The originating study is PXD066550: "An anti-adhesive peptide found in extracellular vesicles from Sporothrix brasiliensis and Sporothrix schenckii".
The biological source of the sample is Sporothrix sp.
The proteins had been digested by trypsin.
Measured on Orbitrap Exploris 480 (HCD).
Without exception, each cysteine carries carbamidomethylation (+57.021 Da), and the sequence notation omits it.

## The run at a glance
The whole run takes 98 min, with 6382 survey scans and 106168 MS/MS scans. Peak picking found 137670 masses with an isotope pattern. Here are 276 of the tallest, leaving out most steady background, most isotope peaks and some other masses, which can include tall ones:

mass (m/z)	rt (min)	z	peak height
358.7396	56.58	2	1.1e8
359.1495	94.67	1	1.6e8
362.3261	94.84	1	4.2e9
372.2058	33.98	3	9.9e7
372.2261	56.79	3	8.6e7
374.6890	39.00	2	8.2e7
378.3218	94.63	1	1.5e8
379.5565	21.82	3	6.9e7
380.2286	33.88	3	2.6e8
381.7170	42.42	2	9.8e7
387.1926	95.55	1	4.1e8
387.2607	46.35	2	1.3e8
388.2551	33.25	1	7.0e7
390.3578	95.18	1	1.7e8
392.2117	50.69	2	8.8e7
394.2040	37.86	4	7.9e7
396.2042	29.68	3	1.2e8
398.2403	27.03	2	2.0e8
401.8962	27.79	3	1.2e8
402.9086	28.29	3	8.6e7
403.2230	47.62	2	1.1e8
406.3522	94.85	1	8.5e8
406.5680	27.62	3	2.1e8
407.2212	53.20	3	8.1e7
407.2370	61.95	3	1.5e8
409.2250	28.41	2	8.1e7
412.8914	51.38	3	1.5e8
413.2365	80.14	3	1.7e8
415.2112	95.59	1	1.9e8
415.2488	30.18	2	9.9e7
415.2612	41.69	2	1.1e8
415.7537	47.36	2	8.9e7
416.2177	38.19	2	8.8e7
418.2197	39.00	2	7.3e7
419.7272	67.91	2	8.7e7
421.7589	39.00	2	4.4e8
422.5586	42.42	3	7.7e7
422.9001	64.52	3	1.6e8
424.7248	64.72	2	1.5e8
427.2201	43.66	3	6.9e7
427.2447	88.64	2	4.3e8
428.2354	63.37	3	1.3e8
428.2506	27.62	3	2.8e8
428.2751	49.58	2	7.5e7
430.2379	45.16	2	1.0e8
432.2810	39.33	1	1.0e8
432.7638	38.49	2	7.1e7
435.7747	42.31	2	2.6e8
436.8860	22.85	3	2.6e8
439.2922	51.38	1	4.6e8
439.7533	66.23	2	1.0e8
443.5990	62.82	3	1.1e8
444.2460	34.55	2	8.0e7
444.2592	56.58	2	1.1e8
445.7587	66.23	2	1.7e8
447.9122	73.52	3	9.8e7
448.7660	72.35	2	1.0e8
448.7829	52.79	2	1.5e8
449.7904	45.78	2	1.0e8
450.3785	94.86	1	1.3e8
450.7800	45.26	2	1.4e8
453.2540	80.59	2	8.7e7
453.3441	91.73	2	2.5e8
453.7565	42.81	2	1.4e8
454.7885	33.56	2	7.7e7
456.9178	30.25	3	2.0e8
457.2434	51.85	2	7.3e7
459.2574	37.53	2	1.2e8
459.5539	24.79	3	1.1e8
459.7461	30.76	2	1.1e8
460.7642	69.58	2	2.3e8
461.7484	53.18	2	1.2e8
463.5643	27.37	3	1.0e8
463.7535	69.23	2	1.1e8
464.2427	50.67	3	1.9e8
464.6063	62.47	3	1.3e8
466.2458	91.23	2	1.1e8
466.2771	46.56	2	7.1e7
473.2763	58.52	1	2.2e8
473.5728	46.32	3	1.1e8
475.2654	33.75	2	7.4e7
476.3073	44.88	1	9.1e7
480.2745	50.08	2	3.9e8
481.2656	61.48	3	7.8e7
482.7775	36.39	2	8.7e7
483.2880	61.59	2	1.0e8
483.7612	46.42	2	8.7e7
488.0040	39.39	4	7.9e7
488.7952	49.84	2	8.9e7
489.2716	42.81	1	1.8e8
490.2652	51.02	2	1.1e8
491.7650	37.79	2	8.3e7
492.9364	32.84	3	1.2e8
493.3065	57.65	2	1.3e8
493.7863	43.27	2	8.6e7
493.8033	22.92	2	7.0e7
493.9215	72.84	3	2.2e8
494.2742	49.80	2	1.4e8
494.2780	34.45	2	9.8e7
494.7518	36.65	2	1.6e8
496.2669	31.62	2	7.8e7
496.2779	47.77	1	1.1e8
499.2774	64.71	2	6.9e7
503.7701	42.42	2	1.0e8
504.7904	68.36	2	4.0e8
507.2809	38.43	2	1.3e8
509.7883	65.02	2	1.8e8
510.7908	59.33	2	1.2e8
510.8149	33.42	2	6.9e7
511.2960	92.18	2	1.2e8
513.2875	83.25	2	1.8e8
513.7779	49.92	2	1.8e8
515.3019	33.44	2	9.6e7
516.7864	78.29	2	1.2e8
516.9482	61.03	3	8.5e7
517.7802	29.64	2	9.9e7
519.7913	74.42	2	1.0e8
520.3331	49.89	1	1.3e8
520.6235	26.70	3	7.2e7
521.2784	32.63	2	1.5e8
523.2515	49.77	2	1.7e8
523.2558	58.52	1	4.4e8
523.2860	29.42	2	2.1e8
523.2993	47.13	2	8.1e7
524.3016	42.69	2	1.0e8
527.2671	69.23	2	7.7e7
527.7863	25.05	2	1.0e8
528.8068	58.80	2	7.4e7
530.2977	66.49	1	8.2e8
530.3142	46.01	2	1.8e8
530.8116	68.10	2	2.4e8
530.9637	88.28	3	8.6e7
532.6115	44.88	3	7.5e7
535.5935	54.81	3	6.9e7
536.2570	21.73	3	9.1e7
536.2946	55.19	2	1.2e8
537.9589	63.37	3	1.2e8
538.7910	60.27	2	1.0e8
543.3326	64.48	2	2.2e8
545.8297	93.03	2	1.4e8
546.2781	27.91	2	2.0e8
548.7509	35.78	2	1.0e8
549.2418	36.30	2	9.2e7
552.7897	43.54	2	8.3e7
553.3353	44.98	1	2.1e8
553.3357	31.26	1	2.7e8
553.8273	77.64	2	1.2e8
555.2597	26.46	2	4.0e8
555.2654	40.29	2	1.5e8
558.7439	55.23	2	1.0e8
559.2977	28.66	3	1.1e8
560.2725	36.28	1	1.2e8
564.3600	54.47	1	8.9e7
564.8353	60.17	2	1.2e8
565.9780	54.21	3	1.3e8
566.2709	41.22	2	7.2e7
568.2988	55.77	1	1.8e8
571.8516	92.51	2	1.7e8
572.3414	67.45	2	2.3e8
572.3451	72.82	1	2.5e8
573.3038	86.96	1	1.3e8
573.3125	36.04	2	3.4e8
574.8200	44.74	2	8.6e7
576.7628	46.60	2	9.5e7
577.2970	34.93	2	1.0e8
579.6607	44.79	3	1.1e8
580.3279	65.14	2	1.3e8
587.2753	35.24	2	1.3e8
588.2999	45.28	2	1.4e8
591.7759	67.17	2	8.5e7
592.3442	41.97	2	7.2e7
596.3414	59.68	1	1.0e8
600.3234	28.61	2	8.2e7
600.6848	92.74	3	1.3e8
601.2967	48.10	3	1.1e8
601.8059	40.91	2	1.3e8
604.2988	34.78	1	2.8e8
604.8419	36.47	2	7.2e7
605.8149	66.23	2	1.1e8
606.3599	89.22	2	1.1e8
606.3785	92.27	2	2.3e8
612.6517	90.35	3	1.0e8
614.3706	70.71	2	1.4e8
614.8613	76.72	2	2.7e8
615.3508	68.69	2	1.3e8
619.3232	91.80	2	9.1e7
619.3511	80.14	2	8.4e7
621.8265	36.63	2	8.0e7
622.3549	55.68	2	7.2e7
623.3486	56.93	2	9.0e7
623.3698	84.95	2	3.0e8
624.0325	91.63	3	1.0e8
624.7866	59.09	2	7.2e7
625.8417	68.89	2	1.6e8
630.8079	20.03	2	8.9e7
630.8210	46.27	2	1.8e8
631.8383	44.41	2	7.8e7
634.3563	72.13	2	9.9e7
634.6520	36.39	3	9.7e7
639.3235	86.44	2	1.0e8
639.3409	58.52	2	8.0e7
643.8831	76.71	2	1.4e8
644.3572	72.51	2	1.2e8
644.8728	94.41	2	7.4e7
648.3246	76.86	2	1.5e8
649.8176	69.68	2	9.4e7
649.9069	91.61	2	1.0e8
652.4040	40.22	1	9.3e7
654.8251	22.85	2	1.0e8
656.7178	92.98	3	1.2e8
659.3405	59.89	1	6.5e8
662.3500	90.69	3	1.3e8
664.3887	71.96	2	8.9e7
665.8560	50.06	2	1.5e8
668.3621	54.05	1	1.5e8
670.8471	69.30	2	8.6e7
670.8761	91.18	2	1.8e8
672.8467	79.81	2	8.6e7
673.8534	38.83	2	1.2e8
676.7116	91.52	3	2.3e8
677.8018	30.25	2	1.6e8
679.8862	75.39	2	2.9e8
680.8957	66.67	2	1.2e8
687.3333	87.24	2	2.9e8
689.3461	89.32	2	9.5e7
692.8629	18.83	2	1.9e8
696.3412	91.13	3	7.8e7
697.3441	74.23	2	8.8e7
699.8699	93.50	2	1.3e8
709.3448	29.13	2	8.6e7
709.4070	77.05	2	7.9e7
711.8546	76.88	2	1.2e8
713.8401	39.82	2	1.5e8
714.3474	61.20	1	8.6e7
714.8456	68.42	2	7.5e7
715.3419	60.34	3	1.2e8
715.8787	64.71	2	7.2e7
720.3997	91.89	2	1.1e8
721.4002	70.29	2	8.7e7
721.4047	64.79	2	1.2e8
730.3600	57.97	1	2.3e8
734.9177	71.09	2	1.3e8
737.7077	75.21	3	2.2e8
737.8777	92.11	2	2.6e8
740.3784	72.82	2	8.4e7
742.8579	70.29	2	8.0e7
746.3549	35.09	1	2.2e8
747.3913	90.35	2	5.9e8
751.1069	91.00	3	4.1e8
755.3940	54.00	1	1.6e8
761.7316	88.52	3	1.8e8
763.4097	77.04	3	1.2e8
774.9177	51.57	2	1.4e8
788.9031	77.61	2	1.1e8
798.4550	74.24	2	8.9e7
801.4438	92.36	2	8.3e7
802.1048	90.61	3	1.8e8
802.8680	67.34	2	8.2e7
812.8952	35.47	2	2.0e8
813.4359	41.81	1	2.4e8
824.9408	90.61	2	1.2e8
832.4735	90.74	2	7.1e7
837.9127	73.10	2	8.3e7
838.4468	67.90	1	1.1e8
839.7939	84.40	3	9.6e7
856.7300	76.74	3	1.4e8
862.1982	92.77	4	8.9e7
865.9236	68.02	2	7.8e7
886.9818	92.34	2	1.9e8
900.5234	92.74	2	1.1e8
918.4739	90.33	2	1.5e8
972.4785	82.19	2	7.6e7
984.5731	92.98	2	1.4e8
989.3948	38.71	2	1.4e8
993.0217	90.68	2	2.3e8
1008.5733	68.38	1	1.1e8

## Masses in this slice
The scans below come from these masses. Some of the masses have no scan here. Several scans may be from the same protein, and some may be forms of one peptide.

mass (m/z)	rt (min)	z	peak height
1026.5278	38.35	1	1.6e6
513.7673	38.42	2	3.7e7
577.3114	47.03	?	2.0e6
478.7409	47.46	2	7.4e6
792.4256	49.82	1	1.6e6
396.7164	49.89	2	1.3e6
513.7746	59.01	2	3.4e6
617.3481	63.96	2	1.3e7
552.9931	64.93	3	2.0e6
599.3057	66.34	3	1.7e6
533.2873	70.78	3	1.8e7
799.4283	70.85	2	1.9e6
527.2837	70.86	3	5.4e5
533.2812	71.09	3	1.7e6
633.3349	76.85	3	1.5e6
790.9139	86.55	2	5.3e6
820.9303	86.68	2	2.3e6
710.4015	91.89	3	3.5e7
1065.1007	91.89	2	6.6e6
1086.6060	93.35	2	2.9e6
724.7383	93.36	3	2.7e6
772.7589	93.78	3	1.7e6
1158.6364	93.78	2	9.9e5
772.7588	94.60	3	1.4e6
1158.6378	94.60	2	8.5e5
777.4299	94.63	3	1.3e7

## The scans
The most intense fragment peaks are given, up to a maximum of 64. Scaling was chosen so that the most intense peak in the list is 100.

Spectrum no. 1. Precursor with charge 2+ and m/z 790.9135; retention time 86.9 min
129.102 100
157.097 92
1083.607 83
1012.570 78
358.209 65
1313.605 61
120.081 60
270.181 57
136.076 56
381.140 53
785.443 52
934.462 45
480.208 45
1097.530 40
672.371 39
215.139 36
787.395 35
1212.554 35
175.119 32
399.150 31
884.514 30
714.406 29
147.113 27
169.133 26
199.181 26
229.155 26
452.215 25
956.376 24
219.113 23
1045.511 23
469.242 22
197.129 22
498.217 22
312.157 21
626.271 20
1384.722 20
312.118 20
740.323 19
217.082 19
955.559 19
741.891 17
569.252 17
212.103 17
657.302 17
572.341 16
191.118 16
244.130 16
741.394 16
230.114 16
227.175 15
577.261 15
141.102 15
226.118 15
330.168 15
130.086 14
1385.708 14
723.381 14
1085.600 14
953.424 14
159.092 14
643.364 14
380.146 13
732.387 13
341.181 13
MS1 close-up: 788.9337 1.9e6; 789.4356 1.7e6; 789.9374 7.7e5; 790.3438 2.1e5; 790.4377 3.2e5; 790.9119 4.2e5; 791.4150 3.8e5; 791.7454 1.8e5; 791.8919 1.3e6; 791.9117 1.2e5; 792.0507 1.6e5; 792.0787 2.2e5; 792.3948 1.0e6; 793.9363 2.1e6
Matched peaks:
- y1+ +R, 175.119
- y4+ +HFI, 572.341
- y5+ +A, 643.364
- y6+ +A, 714.406
- y7+ +A, 785.443
- y8+ +V, 884.514
- y9+ +A, 955.559
- y10+ +G, 1012.570
- y11+ +A, 1083.607
- b3+ +(-17.03)-QEA, 312.118
- b4+ +S, 399.150
- b5+ +V, 498.217
- b6+ +A, 569.252
- b7+ +G, 626.271
- b4-H2O+, 381.140
- b5-H2O+, 480.208
- imm(F), 120.081
Peptide matches:
1. (-17.03)-QEASVAGAVAAAHFIR: 99%

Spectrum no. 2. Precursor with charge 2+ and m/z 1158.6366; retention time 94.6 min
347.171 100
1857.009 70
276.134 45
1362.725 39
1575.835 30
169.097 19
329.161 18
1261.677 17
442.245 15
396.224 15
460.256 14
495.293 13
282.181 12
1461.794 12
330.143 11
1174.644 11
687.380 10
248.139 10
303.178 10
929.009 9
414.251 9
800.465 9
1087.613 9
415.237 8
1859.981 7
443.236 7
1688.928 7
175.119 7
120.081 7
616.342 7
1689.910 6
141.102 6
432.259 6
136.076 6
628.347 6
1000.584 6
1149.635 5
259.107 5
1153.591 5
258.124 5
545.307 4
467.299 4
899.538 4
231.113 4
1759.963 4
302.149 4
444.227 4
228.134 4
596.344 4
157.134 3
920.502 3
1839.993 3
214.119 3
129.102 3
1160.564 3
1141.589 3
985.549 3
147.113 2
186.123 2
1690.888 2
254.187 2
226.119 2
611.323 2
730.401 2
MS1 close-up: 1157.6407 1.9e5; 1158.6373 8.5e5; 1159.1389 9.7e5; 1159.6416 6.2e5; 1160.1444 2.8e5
Matched peaks:
- y1+ +R, 175.119
- y8+, 800.465
- y9+ +V, 899.538
- y10+ +T, 1000.584
- y11+ +S, 1087.613
- y12+ +S, 1174.644
- y13+ +S, 1261.677
- y14+ +T, 1362.725
- y15+ +V, 1461.794
- y16+ +N, 1575.835
- y17+ +I, 1688.928
- y18+ +A, 1759.963
- y19+ +P, 1857.009
- y19++, 929.009
- y20++ +I, 985.549
- b2+ +QF, 276.134
- b3+ +A, 347.171
- b4+ +I, 460.256
- b6+ +PA, 628.347
- y19-NH3+, 1839.993
- y19-NH3++, 920.502
- b2-H2O+, 258.124
- b2-NH3+, 259.107
- b3-H2O+, 329.161
- b3-NH3+, 330.143
- b4-H2O+, 442.245
- b6-NH3+, 611.323
- a2+, 248.139
- a4+, 432.259
- prec-H2O++, 1149.635
- internal PA-CO, 141.102
- internal PA, 169.097
- internal NV-CO, 186.123
- internal NV, 214.119
- internal IN, 228.134
- internal AIP, 282.181
- internal PAIN, 396.224
- internal PAINV, 495.293
- internal PAINVT, 596.344
- imm(F), 120.081
Peptide matches:
1. QFAIPAINVTSSSTVVAALEAAR: 99%

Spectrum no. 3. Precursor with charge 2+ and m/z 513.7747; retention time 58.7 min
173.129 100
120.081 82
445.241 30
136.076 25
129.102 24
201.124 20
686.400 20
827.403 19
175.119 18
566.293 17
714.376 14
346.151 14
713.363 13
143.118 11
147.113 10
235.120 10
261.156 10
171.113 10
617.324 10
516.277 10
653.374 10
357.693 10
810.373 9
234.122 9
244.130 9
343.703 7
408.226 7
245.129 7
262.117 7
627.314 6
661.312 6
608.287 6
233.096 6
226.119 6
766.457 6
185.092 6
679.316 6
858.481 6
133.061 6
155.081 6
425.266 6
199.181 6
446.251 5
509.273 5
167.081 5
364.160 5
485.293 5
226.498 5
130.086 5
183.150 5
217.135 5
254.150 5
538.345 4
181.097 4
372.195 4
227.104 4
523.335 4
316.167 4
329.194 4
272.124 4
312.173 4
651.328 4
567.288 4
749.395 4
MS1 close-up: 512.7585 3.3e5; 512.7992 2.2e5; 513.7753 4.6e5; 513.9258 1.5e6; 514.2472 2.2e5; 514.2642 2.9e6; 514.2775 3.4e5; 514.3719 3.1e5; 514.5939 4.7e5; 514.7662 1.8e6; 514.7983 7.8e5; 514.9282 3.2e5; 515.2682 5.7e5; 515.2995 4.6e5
Matched peaks:
- y1+ +R, 175.119
- y2+ +H, 312.173
- y3+ +L, 425.266
- y4+ +I, 538.345
- y5+ +D, 653.374
- y6+ +L, 766.457
- a2+, 233.096
Peptide matches:
1. EMLDILHR: 90%

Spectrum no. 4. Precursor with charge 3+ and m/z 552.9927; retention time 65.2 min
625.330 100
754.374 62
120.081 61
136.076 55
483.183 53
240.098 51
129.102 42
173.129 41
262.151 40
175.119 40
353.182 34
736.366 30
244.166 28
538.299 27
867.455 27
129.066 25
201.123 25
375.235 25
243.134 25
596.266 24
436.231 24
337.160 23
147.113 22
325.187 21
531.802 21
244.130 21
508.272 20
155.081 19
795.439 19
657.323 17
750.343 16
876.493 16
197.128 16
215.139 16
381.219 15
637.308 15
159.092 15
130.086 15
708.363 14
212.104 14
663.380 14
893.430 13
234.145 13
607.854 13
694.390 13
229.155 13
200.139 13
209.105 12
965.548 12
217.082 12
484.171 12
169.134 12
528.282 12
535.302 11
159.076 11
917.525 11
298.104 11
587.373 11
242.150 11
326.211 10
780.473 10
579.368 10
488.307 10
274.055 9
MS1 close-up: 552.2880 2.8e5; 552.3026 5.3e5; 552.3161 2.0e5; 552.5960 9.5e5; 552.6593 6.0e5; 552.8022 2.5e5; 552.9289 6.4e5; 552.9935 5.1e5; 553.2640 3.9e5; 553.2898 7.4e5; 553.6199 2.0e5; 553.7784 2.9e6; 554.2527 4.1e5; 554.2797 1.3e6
Matched peaks:
- y1+ +R, 175.119
- y7+, 780.473
- y8+ +H, 917.525
- y11++ +PVT, 607.854
- b2+ +SL, 201.123
- b8+, 876.493
- a2+, 173.129
Peptide matches:
1. SLIQPVTHNLPAPIR selected as M+1: 45%
2. PVNQKMRILIMVSK: 10%
Another sequence also explains some of the peaks.

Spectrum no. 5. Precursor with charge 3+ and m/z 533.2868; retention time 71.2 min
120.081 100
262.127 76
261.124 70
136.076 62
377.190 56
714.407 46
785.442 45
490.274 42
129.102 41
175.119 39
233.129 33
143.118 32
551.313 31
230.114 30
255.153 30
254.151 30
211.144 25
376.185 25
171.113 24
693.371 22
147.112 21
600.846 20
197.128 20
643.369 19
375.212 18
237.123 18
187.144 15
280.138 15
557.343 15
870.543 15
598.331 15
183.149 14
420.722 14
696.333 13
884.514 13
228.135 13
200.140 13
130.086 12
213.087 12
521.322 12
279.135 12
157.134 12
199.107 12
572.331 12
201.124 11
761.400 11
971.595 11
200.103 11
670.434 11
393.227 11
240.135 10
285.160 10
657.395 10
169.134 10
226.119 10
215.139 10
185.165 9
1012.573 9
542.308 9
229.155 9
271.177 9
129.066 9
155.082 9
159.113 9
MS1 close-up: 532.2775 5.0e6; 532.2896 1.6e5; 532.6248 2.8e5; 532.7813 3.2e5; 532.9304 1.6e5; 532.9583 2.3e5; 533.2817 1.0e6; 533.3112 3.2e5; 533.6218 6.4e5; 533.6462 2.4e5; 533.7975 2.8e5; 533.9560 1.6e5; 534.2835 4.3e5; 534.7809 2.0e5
Compared with scan 1, this peptide measures about 17.03 Da heavier. The peaks in common include that scan's y1+, y4+, y5+, y6+, y7+, y8+ and y10+.
Matched peaks:
- y1+ +R, 175.119
- y4+ +HFI, 572.331
- y5+ +A, 643.369
- y6+ +A, 714.407
- y7+ +A, 785.442
- y7++, 393.227
- y8+ +V, 884.514
- y10+ +GA, 1012.573
- y11++ +A, 542.308
- y2-NH3+, 271.177
- b8-H2O+, 696.333
- a2+, 230.114
- internal AGA, 200.103
- internal VAG, 228.135
- imm(F), 120.081
Peptide matches:
1. QEASVAGAVAAAHFIR: 99%

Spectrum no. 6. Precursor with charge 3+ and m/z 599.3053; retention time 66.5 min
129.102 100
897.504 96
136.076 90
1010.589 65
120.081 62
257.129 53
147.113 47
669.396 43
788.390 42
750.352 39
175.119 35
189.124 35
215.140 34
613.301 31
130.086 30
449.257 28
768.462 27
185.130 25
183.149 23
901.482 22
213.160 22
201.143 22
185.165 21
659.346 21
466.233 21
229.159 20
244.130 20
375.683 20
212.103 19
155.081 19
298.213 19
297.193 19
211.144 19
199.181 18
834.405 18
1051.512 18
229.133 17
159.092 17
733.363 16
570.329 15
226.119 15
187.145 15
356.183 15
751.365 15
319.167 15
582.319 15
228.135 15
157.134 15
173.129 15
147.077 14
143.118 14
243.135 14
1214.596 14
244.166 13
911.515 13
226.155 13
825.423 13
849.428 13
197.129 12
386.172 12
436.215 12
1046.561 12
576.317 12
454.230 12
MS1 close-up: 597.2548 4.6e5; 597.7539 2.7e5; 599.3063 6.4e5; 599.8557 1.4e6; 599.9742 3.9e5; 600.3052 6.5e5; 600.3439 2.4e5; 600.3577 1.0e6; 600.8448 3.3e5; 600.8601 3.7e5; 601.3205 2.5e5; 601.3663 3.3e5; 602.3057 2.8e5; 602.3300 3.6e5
Matched peaks:
- y1+ +K, 147.113
- y3+ +GD, 319.167
- y4+ +F, 466.233
- y5+ +F, 613.301
- y6+ +H, 750.352
- y6++, 375.683
- y7+ +V, 849.428
- y9+ +TT, 1051.512
- y10+ +Y, 1214.596
- y15++, 834.405
- b2+ +KP, 226.155
- b6+, 582.319
- b10+, 1046.561
- y1-H2O+, 129.102
- y1-NH3+, 130.086
- y2-H2O+, 244.130
- internal PGG, 212.103
- internal GGI, 228.135
- internal PGGIE, 454.230
- imm(F), 120.081
- imm(Y), 136.076
Peptide matches:
1. KPGGIEYTTVHFFGDK: 99%

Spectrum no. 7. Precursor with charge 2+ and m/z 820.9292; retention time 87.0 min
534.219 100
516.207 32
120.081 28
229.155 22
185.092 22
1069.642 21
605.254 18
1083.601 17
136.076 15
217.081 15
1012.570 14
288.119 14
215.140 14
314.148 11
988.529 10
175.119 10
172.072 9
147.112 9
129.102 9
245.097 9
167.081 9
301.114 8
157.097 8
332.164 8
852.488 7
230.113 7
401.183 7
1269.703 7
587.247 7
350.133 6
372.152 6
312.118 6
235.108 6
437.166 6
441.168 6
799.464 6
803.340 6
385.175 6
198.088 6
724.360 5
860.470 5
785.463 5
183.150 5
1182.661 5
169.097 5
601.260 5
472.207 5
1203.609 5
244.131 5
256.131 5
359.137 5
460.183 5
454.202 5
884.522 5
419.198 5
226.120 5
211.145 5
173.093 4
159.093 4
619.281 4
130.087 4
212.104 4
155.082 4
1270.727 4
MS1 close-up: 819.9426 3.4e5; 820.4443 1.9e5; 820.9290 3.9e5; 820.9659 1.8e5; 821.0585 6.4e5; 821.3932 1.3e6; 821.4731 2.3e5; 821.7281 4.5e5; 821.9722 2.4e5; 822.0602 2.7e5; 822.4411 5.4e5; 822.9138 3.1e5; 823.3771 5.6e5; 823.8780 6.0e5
Compared with scan 5, the neutral mass is about 43.01 Da heavier. Recurring here: that scan's y1+, y8+ and y10+.
Matched peaks:
- y1+ +R, 175.119
- y8+, 884.522
- y10+ +GA, 1012.570
- y11+ +A, 1083.601
- y12+ +V, 1182.661
- y13+ +S, 1269.703
- b1+ +(+43.01)-Q, 172.072
- b2+ +E, 301.114
- b3+ +A, 372.152
- b4-H2O+, 441.168
- imm(F), 120.081
Peptide matches:
1. (+43.01)-QEASVAGAVAAAHFIR: 90%

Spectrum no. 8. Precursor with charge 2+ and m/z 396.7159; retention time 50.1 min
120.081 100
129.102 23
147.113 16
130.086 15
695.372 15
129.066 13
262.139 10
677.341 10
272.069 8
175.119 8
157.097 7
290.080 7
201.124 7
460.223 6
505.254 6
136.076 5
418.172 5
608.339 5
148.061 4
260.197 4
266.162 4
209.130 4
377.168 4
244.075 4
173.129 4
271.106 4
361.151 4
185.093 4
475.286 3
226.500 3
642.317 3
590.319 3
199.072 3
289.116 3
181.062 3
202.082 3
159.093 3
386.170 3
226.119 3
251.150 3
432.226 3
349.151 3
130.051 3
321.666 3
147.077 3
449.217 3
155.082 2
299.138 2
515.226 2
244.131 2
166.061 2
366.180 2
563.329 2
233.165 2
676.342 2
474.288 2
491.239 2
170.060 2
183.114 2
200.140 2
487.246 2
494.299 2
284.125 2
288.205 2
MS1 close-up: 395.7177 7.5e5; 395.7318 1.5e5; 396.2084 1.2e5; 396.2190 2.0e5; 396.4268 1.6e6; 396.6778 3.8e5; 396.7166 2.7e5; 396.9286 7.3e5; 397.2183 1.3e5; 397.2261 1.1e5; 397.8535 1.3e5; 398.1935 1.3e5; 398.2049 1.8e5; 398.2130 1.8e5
Matched peaks:
- y1+ +K, 147.113
- y2+ +I, 260.197
- y4+ +SF, 494.299
- y5+ +N, 608.339
- y6+ +S, 695.372
- b2+ +PS, 185.093
- b3+ +N, 299.138
- b4+ +S, 386.170
- y1-H2O+, 129.102
- y1-NH3+, 130.086
- b5-H2O+, 515.226
- a2+, 157.097
- internal SN, 202.082
- internal SNS-H2O, 271.106
- internal SNS, 289.116
- internal NSF, 349.151
- imm(F), 120.081
Peptide matches:
1. PSNSFIK: 99%

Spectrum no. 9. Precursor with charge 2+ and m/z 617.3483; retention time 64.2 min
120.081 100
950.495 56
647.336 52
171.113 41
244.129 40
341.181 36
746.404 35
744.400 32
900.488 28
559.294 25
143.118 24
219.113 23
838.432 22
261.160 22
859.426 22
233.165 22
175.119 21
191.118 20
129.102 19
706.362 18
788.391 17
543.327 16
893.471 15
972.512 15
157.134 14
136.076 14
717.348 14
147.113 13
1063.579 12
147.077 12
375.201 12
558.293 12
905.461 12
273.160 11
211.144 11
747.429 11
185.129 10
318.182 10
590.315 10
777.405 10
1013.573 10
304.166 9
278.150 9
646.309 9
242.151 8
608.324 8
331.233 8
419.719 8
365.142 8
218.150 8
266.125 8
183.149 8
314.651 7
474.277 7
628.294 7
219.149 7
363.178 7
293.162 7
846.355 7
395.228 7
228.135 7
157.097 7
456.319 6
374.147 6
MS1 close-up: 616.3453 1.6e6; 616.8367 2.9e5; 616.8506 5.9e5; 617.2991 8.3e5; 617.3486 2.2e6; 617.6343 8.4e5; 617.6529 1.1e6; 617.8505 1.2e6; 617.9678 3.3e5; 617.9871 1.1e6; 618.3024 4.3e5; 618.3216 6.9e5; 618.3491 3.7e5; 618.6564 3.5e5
Matched peaks:
- y1+ +K, 147.113
- y2+ +A, 218.150
- y3+ +L, 331.233
- y6+ +GSD, 590.315
- y7+ +G, 647.336
- y8+ +V, 746.404
- y9+ +F, 893.471
- y10+ +G, 950.495
- y11+ +I, 1063.579
- b2+ +VA, 171.113
- y1-H2O+, 129.102
- y12-NH3++, 559.294
- a2+, 143.118
- internal AIG, 242.151
- internal GFV, 304.166
- internal IGF, 318.182
- imm(F), 120.081
Peptide matches:
1. VAIGFVGGSDLAK: 99%

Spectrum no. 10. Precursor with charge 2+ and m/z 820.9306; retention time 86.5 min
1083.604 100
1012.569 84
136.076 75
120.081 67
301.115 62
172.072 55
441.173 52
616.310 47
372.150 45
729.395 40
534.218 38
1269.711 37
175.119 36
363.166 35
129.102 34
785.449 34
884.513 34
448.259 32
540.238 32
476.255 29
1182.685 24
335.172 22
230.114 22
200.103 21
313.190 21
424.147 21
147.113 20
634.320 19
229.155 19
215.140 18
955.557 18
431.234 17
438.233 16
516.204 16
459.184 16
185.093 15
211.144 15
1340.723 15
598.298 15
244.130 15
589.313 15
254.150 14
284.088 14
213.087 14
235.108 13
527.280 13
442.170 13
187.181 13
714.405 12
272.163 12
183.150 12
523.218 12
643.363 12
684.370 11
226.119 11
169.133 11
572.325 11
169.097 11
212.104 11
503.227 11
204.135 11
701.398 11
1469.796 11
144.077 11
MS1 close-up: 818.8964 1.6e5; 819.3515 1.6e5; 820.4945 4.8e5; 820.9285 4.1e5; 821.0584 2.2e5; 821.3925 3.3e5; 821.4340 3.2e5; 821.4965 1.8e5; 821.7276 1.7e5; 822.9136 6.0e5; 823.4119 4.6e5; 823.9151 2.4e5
The same precursor as scan 7. The peaks in common include scan 7's b2+, b3+, y1+, y8+, y10+, y11+, y12+ and y13+.
Matched peaks:
- y1+ +R, 175.119
- y4+ +HFI, 572.325
- y5+ +A, 643.363
- y6+ +A, 714.405
- y7+ +A, 785.449
- y8+ +V, 884.513
- y9+ +A, 955.557
- y10+ +G, 1012.569
- y11+ +A, 1083.604
- y12+ +V, 1182.685
- y13+ +S, 1269.711
- y14+ +A, 1340.723
- y15+ +E, 1469.796
- b1+ +(+43.01)-Q, 172.072
- b2+ +E, 301.115
- b3+ +A, 372.150
- b4+ +S, 459.184
- b2-NH3+, 284.088
- b4-H2O+, 441.173
- b5-H2O+, 540.238
- a1+, 144.077
- internal AGA, 200.103
- internal AVAA, 313.190
- imm(F), 120.081
Peptide matches:
1. (+43.01)-QEASVAGAVAAAHFIR: 90%

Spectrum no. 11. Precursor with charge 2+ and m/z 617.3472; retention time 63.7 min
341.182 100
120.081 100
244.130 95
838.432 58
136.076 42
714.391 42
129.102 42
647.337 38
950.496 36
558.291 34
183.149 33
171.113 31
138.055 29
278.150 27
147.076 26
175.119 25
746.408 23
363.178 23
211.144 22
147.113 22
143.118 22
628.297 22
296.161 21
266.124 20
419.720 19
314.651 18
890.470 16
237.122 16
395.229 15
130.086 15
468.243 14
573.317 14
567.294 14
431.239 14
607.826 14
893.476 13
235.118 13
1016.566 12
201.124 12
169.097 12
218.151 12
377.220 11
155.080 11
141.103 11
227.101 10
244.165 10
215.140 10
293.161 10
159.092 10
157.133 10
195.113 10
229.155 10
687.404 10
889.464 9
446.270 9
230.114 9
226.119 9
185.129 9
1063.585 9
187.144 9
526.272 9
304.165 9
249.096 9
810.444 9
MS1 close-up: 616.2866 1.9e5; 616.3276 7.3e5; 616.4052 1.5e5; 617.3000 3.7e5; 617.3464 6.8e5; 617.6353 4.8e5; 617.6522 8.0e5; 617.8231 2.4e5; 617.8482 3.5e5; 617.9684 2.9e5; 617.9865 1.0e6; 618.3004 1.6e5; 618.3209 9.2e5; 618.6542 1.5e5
Same precursor as scan 9. Shared peaks include that scan's b2+, y1+, y2+, y7+, y8+, y9+, y10+ and y11+.
Matched peaks:
- y1+ +K, 147.113
- y2+ +A, 218.151
- y7+, 647.337
- y8+ +V, 746.408
- y9+ +F, 893.476
- y10+ +G, 950.496
- y11+ +I, 1063.585
- b2+ +VA, 171.113
- y1-H2O+, 129.102
- y1-NH3+, 130.086
- y2-NH3+, 201.124
- a2+, 143.118
- internal GFV, 304.165
- imm(F), 120.081
Peptide matches:
1. VAIGFVGGSDLAK: 99%

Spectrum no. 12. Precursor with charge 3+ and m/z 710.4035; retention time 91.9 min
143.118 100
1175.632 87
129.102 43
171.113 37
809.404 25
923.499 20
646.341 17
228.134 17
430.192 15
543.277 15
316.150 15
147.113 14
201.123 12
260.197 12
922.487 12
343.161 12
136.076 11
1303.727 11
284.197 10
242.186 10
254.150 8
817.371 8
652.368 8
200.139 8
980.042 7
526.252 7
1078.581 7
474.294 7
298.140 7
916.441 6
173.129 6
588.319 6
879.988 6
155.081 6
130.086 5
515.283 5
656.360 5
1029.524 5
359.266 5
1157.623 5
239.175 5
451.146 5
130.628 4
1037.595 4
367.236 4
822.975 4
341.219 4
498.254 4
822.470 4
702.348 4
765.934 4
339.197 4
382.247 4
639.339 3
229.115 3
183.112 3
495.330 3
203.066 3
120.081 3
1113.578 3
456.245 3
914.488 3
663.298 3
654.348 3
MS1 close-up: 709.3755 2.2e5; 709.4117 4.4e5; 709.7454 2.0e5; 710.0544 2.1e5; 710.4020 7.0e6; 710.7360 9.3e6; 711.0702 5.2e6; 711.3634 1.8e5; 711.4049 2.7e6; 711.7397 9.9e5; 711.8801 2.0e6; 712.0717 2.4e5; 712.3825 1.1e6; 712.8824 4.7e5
Matched peaks:
- y1+ +K, 147.113
- y2+ +L, 260.197
- y3+ +V, 359.266
- y4+ +D, 474.294
- y6+ +GD, 646.341
- y7+ +Y, 809.404
- y8+ +I, 922.487
- y10+ +GV, 1078.581
- y11+ +P, 1175.632
- y11++, 588.319
- y12+ +K, 1303.727
- y12++, 652.368
- y14++ +NL, 765.934
- y15++ +L, 822.470
- y16++ +D, 879.988
- y17++ +S, 923.499
- y18++ +L, 980.042
- b2+ +GI, 171.113
- b3+ +L, 284.197
- y1-H2O+, 129.102
- y1-NH3+, 130.086
- y2-H2O+, 242.186
- y11-H2O+, 1157.623
- a2+, 143.118
- internal PG, 155.081
- internal LS-CO, 173.129
- internal LS-H2O, 183.112
- internal LN-CO, 200.139
- internal LS, 201.123
- internal SD, 203.066
- internal LN, 228.134
- internal PGV, 254.150
- internal LSD-H2O, 298.140
- internal LSD, 316.150
- internal LNL, 341.219
- internal DLN, 343.161
- internal PGVI, 367.236
- internal KPGV, 382.247
- internal SDLN, 430.192
- internal YGDD, 451.146
- internal DLNL, 456.245
- imm(Y), 136.076
- y15++ isotope, 822.975
Peptide matches:
1. GILSDLNLKPGVIYGDDVLK: 99%

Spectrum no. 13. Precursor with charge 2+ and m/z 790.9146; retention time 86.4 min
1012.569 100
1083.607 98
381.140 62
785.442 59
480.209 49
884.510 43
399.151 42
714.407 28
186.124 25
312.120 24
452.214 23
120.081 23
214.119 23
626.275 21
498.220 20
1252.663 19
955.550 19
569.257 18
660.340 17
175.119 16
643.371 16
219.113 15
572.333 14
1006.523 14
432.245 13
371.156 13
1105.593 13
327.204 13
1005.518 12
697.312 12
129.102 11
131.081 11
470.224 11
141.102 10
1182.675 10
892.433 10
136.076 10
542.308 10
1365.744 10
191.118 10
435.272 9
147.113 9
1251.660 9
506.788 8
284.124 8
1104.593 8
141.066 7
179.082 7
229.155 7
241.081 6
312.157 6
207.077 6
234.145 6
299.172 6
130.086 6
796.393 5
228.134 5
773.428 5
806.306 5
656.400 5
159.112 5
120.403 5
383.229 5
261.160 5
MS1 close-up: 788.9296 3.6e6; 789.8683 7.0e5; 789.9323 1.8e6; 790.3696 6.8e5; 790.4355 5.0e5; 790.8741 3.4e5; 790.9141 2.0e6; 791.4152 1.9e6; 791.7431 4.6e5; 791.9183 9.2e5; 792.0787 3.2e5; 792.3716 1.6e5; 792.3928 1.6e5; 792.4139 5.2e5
Same precursor as scan 1. Recurring here: scan 1's y4+, y5+, y6+, y7+, y8+, y9+, y10+ and y11+.
Matched peaks:
- y1+ +R, 175.119
- y3+ +FI, 435.272
- y4+ +H, 572.333
- y5+ +A, 643.371
- y6+ +A, 714.407
- y7+ +A, 785.442
- y8+ +V, 884.510
- y9+ +A, 955.550
- y10+ +G, 1012.569
- y10++, 506.788
- y11+ +A, 1083.607
- y11++, 542.308
- y12+ +V, 1182.675
- b2+ +(-17.03)-QE, 241.081
- b3+ +A, 312.120
- b4+ +S, 399.151
- b5+ +V, 498.220
- b6+ +A, 569.257
- b7+ +G, 626.275
- b8+ +A, 697.312
- b4-H2O+, 381.140
- b5-H2O+, 480.209
- a3+, 284.124
- a4+, 371.156
- a5+, 470.224
- internal AAA, 214.119
- internal VAG, 228.134
- internal FI, 261.160
- internal VAGA, 299.172
- imm(F), 120.081
Peptide matches:
1. (-17.03)-QEASVAGAVAAAHFIR: 99%

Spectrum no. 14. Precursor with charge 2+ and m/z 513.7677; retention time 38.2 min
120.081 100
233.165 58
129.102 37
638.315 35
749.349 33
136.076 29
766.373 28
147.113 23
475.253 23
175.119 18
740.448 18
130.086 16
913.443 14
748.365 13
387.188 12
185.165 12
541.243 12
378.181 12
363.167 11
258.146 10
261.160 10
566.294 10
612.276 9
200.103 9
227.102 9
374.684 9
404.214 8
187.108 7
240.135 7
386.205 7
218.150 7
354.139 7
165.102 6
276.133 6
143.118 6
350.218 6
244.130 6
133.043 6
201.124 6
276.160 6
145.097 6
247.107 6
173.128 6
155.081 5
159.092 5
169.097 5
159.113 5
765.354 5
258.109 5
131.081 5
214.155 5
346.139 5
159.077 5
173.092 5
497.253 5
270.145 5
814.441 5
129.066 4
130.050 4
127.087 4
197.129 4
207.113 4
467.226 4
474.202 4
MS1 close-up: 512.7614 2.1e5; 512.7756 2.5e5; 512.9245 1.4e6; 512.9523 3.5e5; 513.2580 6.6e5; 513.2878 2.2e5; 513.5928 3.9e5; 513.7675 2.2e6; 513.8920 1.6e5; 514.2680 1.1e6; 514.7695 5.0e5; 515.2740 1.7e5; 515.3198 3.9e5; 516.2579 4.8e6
Matched peaks:
- y1+ +K, 147.113
- y3+ +QE, 404.214
- y4+ +A, 475.253
- y5+ +Y, 638.315
- y6+ +Q, 766.373
- y7+ +F, 913.443
- b2+ +LF, 261.160
- y1-H2O+, 129.102
- y1-NH3+, 130.086
- y2-H2O+, 258.146
- y3-H2O+, 386.205
- y3-NH3+, 387.188
- y6-H2O+, 748.365
- y6-NH3+, 749.349
- y6-H2O++, 374.684
- a2+, 233.165
- internal AQ, 200.103
- internal QE, 258.109
- internal FQ, 276.133
- internal QYA, 363.167
- imm(F), 120.081
- imm(Y), 136.076
Peptide matches:
1. LFQYAQEK: 99%

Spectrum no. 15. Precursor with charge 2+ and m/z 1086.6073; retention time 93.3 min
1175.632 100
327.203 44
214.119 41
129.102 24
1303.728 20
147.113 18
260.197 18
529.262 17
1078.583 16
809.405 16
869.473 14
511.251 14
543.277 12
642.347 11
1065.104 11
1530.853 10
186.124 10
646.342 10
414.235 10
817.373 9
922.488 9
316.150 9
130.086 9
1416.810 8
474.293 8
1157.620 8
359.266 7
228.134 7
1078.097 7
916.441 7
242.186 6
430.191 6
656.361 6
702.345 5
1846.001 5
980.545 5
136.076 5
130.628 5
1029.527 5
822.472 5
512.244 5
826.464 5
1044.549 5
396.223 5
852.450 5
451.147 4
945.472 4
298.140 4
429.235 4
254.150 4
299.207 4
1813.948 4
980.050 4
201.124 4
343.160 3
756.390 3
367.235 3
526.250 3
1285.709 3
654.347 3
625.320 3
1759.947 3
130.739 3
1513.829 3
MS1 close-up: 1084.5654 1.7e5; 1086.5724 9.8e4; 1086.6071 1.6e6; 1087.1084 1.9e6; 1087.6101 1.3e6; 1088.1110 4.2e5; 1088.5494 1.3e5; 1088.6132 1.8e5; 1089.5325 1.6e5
Relative to scan 12, the neutral mass is about 43.01 Da heavier. Shared peaks include scan 12's y6+, y7+, y8+, y10+, y11+, y12+, y15++ and y18++. Moved by the same mass: scan 12's b2+ to 214.119, b3+ to 327.203.
Matched peaks:
- y1+ +K, 147.113
- y2+ +L, 260.197
- y3+ +V, 359.266
- y4+ +D, 474.293
- y6+ +GD, 646.342
- y7+ +Y, 809.405
- y8+ +I, 922.488
- y10+ +GV, 1078.583
- y11+ +P, 1175.632
- y12+ +K, 1303.728
- y13+ +L, 1416.810
- y14+ +N, 1530.853
- y15++ +L, 822.472
- y17+ +SD, 1846.001
- y18++ +L, 980.050
- b2+ +(+43.01)-GI, 214.119
- b3+ +L, 327.203
- b4+ +S, 414.235
- b5+ +D, 529.262
- b6+ +L, 642.347
- b7+ +N, 756.390
- b8+ +L, 869.473
- b17+, 1813.948
- y1-H2O+, 129.102
- y1-NH3+, 130.086
- y2-H2O+, 242.186
- y11-H2O+, 1157.620
- y12-H2O+, 1285.709
- y14-NH3+, 1513.829
- b4-H2O+, 396.223
- b5-H2O+, 511.251
- b8-NH3+, 852.450
- b9-NH3+, 980.545
- a2+, 186.124
- a3+, 299.207
- internal LS, 201.124
- internal LN, 228.134
- internal PGV, 254.150
- internal LSD-H2O, 298.140
- internal LSD, 316.150
- internal DLN, 343.160
- internal PGVI, 367.235
- internal ILSD, 429.235
- internal SDLN, 430.191
- internal YGDD, 451.147
- imm(Y), 136.076
Peptide matches:
1. (+43.01)-GILSDLNLKPGVIYGDDVLK: 90%

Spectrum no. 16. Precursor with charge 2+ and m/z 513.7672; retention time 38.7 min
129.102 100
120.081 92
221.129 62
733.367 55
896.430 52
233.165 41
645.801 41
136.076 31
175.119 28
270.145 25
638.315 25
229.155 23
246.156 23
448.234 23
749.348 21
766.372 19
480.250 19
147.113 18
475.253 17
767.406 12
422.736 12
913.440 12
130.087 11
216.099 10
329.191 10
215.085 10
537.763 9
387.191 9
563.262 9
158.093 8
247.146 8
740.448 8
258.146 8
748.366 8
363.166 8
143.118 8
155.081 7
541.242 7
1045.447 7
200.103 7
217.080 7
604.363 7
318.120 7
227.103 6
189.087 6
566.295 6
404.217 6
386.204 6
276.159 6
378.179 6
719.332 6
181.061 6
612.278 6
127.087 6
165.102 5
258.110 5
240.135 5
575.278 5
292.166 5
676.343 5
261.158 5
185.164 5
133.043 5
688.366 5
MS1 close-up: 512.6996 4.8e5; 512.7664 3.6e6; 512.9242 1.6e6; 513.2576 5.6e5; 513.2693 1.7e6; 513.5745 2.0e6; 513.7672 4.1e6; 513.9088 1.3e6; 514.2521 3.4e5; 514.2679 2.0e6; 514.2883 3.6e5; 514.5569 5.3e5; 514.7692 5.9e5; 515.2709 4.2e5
Same precursor as scan 14. Shared peaks include that scan's b2+, y1+, y3+, y4+, y5+, y6+ and y7+.
Matched peaks:
- y1+ +K, 147.113
- y2+ +E, 276.159
- y3+ +Q, 404.217
- y4+ +A, 475.253
- y5+ +Y, 638.315
- y6+ +Q, 766.372
- y7+ +F, 913.440
- b2+ +LF, 261.158
- y1-H2O+, 129.102
- y1-NH3+, 130.087
- y2-H2O+, 258.146
- y3-H2O+, 386.204
- y3-NH3+, 387.191
- y6-H2O+, 748.366
- y6-NH3+, 749.348
- y7-NH3+, 896.430
- b6-H2O+, 733.367
- a2+, 233.165
- internal AQ, 200.103
- internal QE, 258.110
- internal QYA, 363.166
- imm(F), 120.081
- imm(Y), 136.076
Peptide matches:
1. LFQYAQEK: 99%

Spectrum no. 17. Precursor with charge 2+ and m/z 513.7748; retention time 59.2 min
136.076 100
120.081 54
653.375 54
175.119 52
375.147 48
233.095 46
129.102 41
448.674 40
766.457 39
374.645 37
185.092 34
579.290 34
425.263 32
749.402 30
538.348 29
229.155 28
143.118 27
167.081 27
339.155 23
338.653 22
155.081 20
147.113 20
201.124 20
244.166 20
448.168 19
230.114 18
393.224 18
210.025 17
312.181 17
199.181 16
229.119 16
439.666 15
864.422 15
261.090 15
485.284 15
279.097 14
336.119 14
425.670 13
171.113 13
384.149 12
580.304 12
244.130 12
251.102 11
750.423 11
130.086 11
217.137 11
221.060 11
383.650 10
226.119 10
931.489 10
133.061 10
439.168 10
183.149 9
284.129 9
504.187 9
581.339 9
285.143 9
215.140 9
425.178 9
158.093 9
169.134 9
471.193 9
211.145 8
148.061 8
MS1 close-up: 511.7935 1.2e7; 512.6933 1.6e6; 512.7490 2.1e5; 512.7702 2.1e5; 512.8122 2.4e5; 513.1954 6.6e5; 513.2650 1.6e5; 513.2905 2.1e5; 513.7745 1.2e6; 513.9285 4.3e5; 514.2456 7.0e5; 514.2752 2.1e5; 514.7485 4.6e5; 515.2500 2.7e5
The same precursor as scan 3. The peaks in common include that scan's y1+, y2+, y3+, y4+, y5+ and y6+.
Matched peaks:
- y1+ +R, 175.119
- y2+ +H, 312.181
- y3+ +L, 425.263
- y4+ +I, 538.348
- y5+ +D, 653.375
- y6+ +L, 766.457
- b2+ +EM, 261.090
- y1-NH3+, 158.093
- b4-H2O+, 471.193
- a2+, 233.095
Peptide matches:
1. EMLDILHR: 99%

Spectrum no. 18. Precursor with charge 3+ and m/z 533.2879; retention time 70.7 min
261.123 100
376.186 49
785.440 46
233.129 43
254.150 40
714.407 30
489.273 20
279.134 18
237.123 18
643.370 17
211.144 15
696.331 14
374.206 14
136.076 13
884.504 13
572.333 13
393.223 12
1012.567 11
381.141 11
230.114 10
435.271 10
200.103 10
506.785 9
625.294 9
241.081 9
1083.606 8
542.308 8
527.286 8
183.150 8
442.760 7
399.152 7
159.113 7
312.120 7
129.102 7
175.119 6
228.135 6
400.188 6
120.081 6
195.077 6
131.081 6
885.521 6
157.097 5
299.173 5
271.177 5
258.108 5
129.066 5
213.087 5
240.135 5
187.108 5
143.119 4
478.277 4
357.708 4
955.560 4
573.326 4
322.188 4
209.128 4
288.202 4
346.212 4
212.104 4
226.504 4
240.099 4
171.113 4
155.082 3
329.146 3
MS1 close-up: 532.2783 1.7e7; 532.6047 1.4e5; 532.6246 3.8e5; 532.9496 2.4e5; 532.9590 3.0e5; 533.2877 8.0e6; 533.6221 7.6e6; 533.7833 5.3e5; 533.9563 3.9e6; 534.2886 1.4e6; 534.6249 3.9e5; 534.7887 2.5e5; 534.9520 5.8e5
Same precursor as scan 5. Recurring here: that scan's y4+, y5+, y6+, y7+, y7++, y8+, y10+ and y11++.
Matched peaks:
- y1+ +R, 175.119
- y2+ +I, 288.202
- y3+ +F, 435.271
- y4+ +H, 572.333
- y5+ +A, 643.370
- y5++, 322.188
- y6+ +A, 714.407
- y6++, 357.708
- y7+ +A, 785.440
- y7++, 393.223
- y8+ +V, 884.504
- y8++, 442.760
- y9+ +A, 955.560
- y9++, 478.277
- y10+ +G, 1012.567
- y10++, 506.785
- y11+ +A, 1083.606
- y11++, 542.308
- b2+ +QE, 258.108
- b3+ +A, 329.146
- y2-NH3+, 271.177
- b2-H2O+, 240.099
- b2-NH3+, 241.081
- b3-NH3+, 312.120
- b4-NH3+, 399.152
- b7-H2O+, 625.294
- b8-H2O+, 696.331
- a2+, 230.114
- prec-H2O+++, 527.286
- internal AGA, 200.103
- internal VAG, 228.135
- internal VAGA, 299.173
- imm(F), 120.081
Peptide matches:
1. QEASVAGAVAAAHFIR: 99%

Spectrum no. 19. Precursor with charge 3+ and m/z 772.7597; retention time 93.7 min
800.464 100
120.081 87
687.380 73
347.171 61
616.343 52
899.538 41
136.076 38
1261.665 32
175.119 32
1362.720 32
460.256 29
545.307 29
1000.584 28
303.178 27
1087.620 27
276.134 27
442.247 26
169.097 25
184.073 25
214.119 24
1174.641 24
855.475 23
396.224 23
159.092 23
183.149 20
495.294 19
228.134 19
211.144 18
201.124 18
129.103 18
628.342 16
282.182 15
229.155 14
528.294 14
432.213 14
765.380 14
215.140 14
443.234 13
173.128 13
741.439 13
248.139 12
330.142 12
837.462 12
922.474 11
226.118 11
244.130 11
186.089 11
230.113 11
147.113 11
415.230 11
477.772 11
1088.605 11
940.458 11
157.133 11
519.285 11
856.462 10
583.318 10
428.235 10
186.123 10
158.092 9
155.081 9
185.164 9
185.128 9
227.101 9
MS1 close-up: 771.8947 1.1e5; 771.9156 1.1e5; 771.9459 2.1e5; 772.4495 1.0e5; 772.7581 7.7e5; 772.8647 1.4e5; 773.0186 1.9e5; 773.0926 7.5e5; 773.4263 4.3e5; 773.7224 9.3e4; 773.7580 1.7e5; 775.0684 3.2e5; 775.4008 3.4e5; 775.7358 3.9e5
Same neutral mass as scan 2, at another charge. The peaks in common include scan 2's y1+, y8+, y9+, y10+, y11+, y12+, y13+ and y14+.
Matched peaks:
- y1+ +R, 175.119
- y8+, 800.464
- y9+ +V, 899.538
- y10+ +T, 1000.584
- y11+ +S, 1087.620
- y12+ +S, 1174.641
- y13+ +S, 1261.665
- y14+ +T, 1362.720
- b2+ +QF, 276.134
- b3+ +A, 347.171
- b4+ +I, 460.256
- b6+ +PA, 628.342
- b7+ +I, 741.439
- b8+ +N, 855.475
- y1-NH3+, 158.092
- b3-NH3+, 330.142
- b4-H2O+, 442.247
- b4-NH3+, 443.234
- b8-H2O+, 837.462
- a2+, 248.139
- internal AI-CO, 157.133
- internal PA, 169.097
- internal VT-CO, 173.128
- internal IP-CO, 183.149
- internal AI, 185.128
- internal NV-CO, 186.123
- internal VT, 201.124
- internal IP, 211.144
- internal NV, 214.119
- internal IN, 228.134
- internal AIP, 282.182
- internal PAIN, 396.224
- internal PAINV, 495.294
- imm(F), 120.081
Peptide matches:
1. QFAIPAINVTSSSTVVAALEAAR: 99%

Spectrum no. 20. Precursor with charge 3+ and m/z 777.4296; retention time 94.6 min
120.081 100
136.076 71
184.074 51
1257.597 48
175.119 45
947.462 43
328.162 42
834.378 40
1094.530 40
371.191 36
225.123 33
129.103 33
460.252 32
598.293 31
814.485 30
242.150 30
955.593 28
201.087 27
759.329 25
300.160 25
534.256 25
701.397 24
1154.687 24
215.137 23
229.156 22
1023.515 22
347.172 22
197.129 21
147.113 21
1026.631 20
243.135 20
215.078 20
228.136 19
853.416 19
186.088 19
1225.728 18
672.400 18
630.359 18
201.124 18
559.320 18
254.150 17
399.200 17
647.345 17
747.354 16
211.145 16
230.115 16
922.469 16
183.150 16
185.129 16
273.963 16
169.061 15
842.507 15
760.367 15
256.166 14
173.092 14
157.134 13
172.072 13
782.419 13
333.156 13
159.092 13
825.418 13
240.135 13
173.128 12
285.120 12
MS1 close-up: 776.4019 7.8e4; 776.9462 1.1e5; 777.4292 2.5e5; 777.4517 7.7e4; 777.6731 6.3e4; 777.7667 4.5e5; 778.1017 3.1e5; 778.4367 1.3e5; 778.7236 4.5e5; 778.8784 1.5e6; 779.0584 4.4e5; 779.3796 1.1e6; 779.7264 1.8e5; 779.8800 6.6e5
Matched peaks: no assignments
Peptide matches: no peptide assigned

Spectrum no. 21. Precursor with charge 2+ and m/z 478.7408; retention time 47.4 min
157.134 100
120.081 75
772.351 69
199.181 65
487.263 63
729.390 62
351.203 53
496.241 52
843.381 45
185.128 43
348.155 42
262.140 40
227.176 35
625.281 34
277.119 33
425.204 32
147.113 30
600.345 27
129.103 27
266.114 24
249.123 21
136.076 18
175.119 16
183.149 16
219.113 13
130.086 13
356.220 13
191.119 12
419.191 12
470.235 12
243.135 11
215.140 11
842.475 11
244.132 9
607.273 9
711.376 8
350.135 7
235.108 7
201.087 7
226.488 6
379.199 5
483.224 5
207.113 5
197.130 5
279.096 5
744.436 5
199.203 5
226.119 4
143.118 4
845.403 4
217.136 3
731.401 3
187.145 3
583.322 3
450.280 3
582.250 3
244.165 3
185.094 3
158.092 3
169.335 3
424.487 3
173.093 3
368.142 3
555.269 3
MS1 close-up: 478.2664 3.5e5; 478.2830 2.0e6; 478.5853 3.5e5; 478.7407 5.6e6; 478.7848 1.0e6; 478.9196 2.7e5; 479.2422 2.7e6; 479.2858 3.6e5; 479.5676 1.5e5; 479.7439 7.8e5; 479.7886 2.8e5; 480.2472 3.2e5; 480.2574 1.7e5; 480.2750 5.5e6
Matched peaks:
- y1+ +K, 147.113
- y2+ +D, 262.140
- y3+ +Y, 425.204
- y4+ +A, 496.241
- y5+ +E, 625.281
- y6+ +F, 772.351
- y7+ +A, 843.381
- b2+ +LA, 185.128
- y1-H2O+, 129.103
- y1-NH3+, 130.086
- y2-H2O+, 244.132
- y5-H2O+, 607.273
- a2+, 157.134
- internal EA-CO, 173.093
- internal AF-CO, 191.119
- internal EA, 201.087
- internal AY-CO, 207.113
- internal AF, 219.113
- internal AY, 235.108
- internal FE-CO, 249.123
- internal FE, 277.119
- internal YD, 279.096
- internal AFE, 348.155
- internal AYD, 350.135
- internal AFEA, 419.191
- imm(F), 120.081
- imm(Y), 136.076
Peptide matches:
1. LAFEAYDK: 99%

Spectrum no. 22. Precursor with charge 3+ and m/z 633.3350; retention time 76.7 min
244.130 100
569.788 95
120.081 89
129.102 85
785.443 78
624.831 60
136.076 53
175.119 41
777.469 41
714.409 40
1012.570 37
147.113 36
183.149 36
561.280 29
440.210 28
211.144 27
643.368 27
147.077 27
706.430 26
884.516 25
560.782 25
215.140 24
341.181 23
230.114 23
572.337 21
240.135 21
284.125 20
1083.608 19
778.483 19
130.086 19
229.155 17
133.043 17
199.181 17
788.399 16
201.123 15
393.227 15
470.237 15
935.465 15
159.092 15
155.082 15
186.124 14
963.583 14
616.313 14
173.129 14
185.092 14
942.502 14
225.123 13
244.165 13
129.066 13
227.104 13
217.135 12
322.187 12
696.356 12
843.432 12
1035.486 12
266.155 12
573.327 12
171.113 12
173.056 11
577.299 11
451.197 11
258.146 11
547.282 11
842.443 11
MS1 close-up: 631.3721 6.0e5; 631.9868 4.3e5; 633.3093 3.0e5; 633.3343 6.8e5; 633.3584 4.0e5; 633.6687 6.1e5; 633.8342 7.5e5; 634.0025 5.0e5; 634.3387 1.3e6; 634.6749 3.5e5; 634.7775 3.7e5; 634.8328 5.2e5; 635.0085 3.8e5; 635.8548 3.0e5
Matched peaks: no assignments
Peptide matches: not identified

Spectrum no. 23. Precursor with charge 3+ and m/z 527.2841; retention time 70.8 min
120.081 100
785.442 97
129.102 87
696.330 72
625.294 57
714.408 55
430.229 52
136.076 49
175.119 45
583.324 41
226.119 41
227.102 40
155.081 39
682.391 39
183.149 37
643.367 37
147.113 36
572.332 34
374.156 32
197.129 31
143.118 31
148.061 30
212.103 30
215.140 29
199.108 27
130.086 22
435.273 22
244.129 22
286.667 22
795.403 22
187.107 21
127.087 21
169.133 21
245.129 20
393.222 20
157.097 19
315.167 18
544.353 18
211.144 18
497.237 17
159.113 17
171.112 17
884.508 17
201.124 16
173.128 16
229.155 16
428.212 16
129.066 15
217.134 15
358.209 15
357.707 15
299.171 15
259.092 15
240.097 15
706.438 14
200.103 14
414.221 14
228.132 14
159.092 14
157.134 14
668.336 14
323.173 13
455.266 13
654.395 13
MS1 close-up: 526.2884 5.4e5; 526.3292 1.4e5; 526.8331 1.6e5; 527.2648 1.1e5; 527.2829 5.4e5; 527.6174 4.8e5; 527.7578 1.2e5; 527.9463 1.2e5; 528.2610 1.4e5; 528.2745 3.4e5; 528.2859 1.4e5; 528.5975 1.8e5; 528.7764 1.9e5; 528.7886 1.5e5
Compared with scan 5, the neutral mass is about 18.01 Da lighter. Recurring here: that scan's y1+, y4+, y5+, y6+, y7+, y7++ and y8+.
Matched peaks:
- y1+ +R, 175.119
- y3+ +FI, 435.273
- y4+ +H, 572.332
- y4++, 286.667
- y5+ +A, 643.367
- y6+ +A, 714.408
- y6++, 357.707
- y7+ +A, 785.442
- y7++, 393.222
- y8+ +V, 884.508
- b2+ +QE(-18.01), 240.097
- b5+ +ASV, 497.237
- b7+ +AG, 625.294
- b8+ +A, 696.330
- b9+ +V, 795.403
- y12-NH3++, 583.324
- a2+, 212.103
- a8+, 668.336
- internal AGA, 200.103
- internal VAG, 228.132
- internal VAGA, 299.171
- internal SVAG, 315.167
- imm(F), 120.081
Peptide matches:
1. QE(-18.01)ASVAGAVAAAHFIR: 55%
2. QEAS(-18.01)VAGAVAAAHFIR: 10%
The fragments leave the site open.

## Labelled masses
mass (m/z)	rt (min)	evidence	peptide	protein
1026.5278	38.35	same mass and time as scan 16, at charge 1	LFQYAQEK	Fructose-bisphosphate aldolase (A0ABP0ARU0)
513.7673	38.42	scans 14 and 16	LFQYAQEK	Fructose-bisphosphate aldolase (A0ABP0ARU0)
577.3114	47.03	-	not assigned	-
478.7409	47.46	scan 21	LAFEAYDK	a variant or close relative of PMM1
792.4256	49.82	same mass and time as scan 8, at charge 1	PSNSFIK	PMM1
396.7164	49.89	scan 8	PSNSFIK	PMM1
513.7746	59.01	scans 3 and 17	EMLDILHR	PMM1
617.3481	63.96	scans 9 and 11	VAIGFVGGSDLAK	PMM1
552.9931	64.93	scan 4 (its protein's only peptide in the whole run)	SLIQPVTHNLPAPIR selected as M+1 (only a guess)	Mannose-P-dolichol utilization defect 1 protein homolog (A0ABP0CX34), if the peptide is right (rests on one peptide)
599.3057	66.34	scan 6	KPGGIEYTTVHFFGDK	PMM1
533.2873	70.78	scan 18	QEASVAGAVAAAHFIR	a variant or close relative of Fructose-bisphosphate aldolase (A0ABP0ARU0)
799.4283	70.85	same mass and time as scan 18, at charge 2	QEASVAGAVAAAHFIR	a variant or close relative of Fructose-bisphosphate aldolase (A0ABP0ARU0)
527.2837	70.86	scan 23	QE(-18.01)ASVAGAVAAAHFIR (uncertain)	a variant or close relative of Fructose-bisphosphate aldolase (A0ABP0ARU0), if the peptide is right
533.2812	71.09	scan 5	QEASVAGAVAAAHFIR	a variant or close relative of Fructose-bisphosphate aldolase (A0ABP0ARU0)
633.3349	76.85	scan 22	not assigned	-
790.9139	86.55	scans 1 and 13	(-17.03)-QEASVAGAVAAAHFIR	a variant or close relative of Fructose-bisphosphate aldolase (A0ABP0ARU0)
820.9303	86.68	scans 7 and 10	(+43.01)-QEASVAGAVAAAHFIR	a variant or close relative of Fructose-bisphosphate aldolase (A0ABP0ARU0)
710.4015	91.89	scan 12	GILSDLNLKPGVIYGDDVLK	a variant or close relative of Fructose-bisphosphate aldolase (A0ABP0ARU0)
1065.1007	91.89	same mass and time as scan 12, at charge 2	GILSDLNLKPGVIYGDDVLK	a variant or close relative of Fructose-bisphosphate aldolase (A0ABP0ARU0)
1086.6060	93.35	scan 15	(+43.01)-GILSDLNLKPGVIYGDDVLK	a variant or close relative of Fructose-bisphosphate aldolase (A0ABP0ARU0)
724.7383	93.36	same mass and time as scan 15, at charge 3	(+43.01)-GILSDLNLKPGVIYGDDVLK	a variant or close relative of Fructose-bisphosphate aldolase (A0ABP0ARU0)
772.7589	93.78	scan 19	QFAIPAINVTSSSTVVAALEAAR	Fructose-bisphosphate aldolase (A0ABP0ARU0)
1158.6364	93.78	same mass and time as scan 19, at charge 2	QFAIPAINVTSSSTVVAALEAAR	Fructose-bisphosphate aldolase (A0ABP0ARU0)
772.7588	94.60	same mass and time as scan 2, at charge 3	QFAIPAINVTSSSTVVAALEAAR	Fructose-bisphosphate aldolase (A0ABP0ARU0)
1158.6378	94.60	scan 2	QFAIPAINVTSSSTVVAALEAAR	Fructose-bisphosphate aldolase (A0ABP0ARU0)
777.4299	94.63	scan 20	not assigned	-

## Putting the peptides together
- Scans 1, 2, 5, 7, 10, 12, 13, 14, 15, 16, 18 and 19: 4 peptides of Fructose-bisphosphate aldolase (FBA1_1, A0ABP0ARU0, Sporothrix eucalyptigena) or of its close relatives. Scan 23 may belong here too.
- Scans 3, 6, 8, 9, 11, 17 and 21: 5 peptides of Phosphomannomutase (PMM1, A0ABP0BSR1, Sporothrix eucalyptigena) or of its close relatives.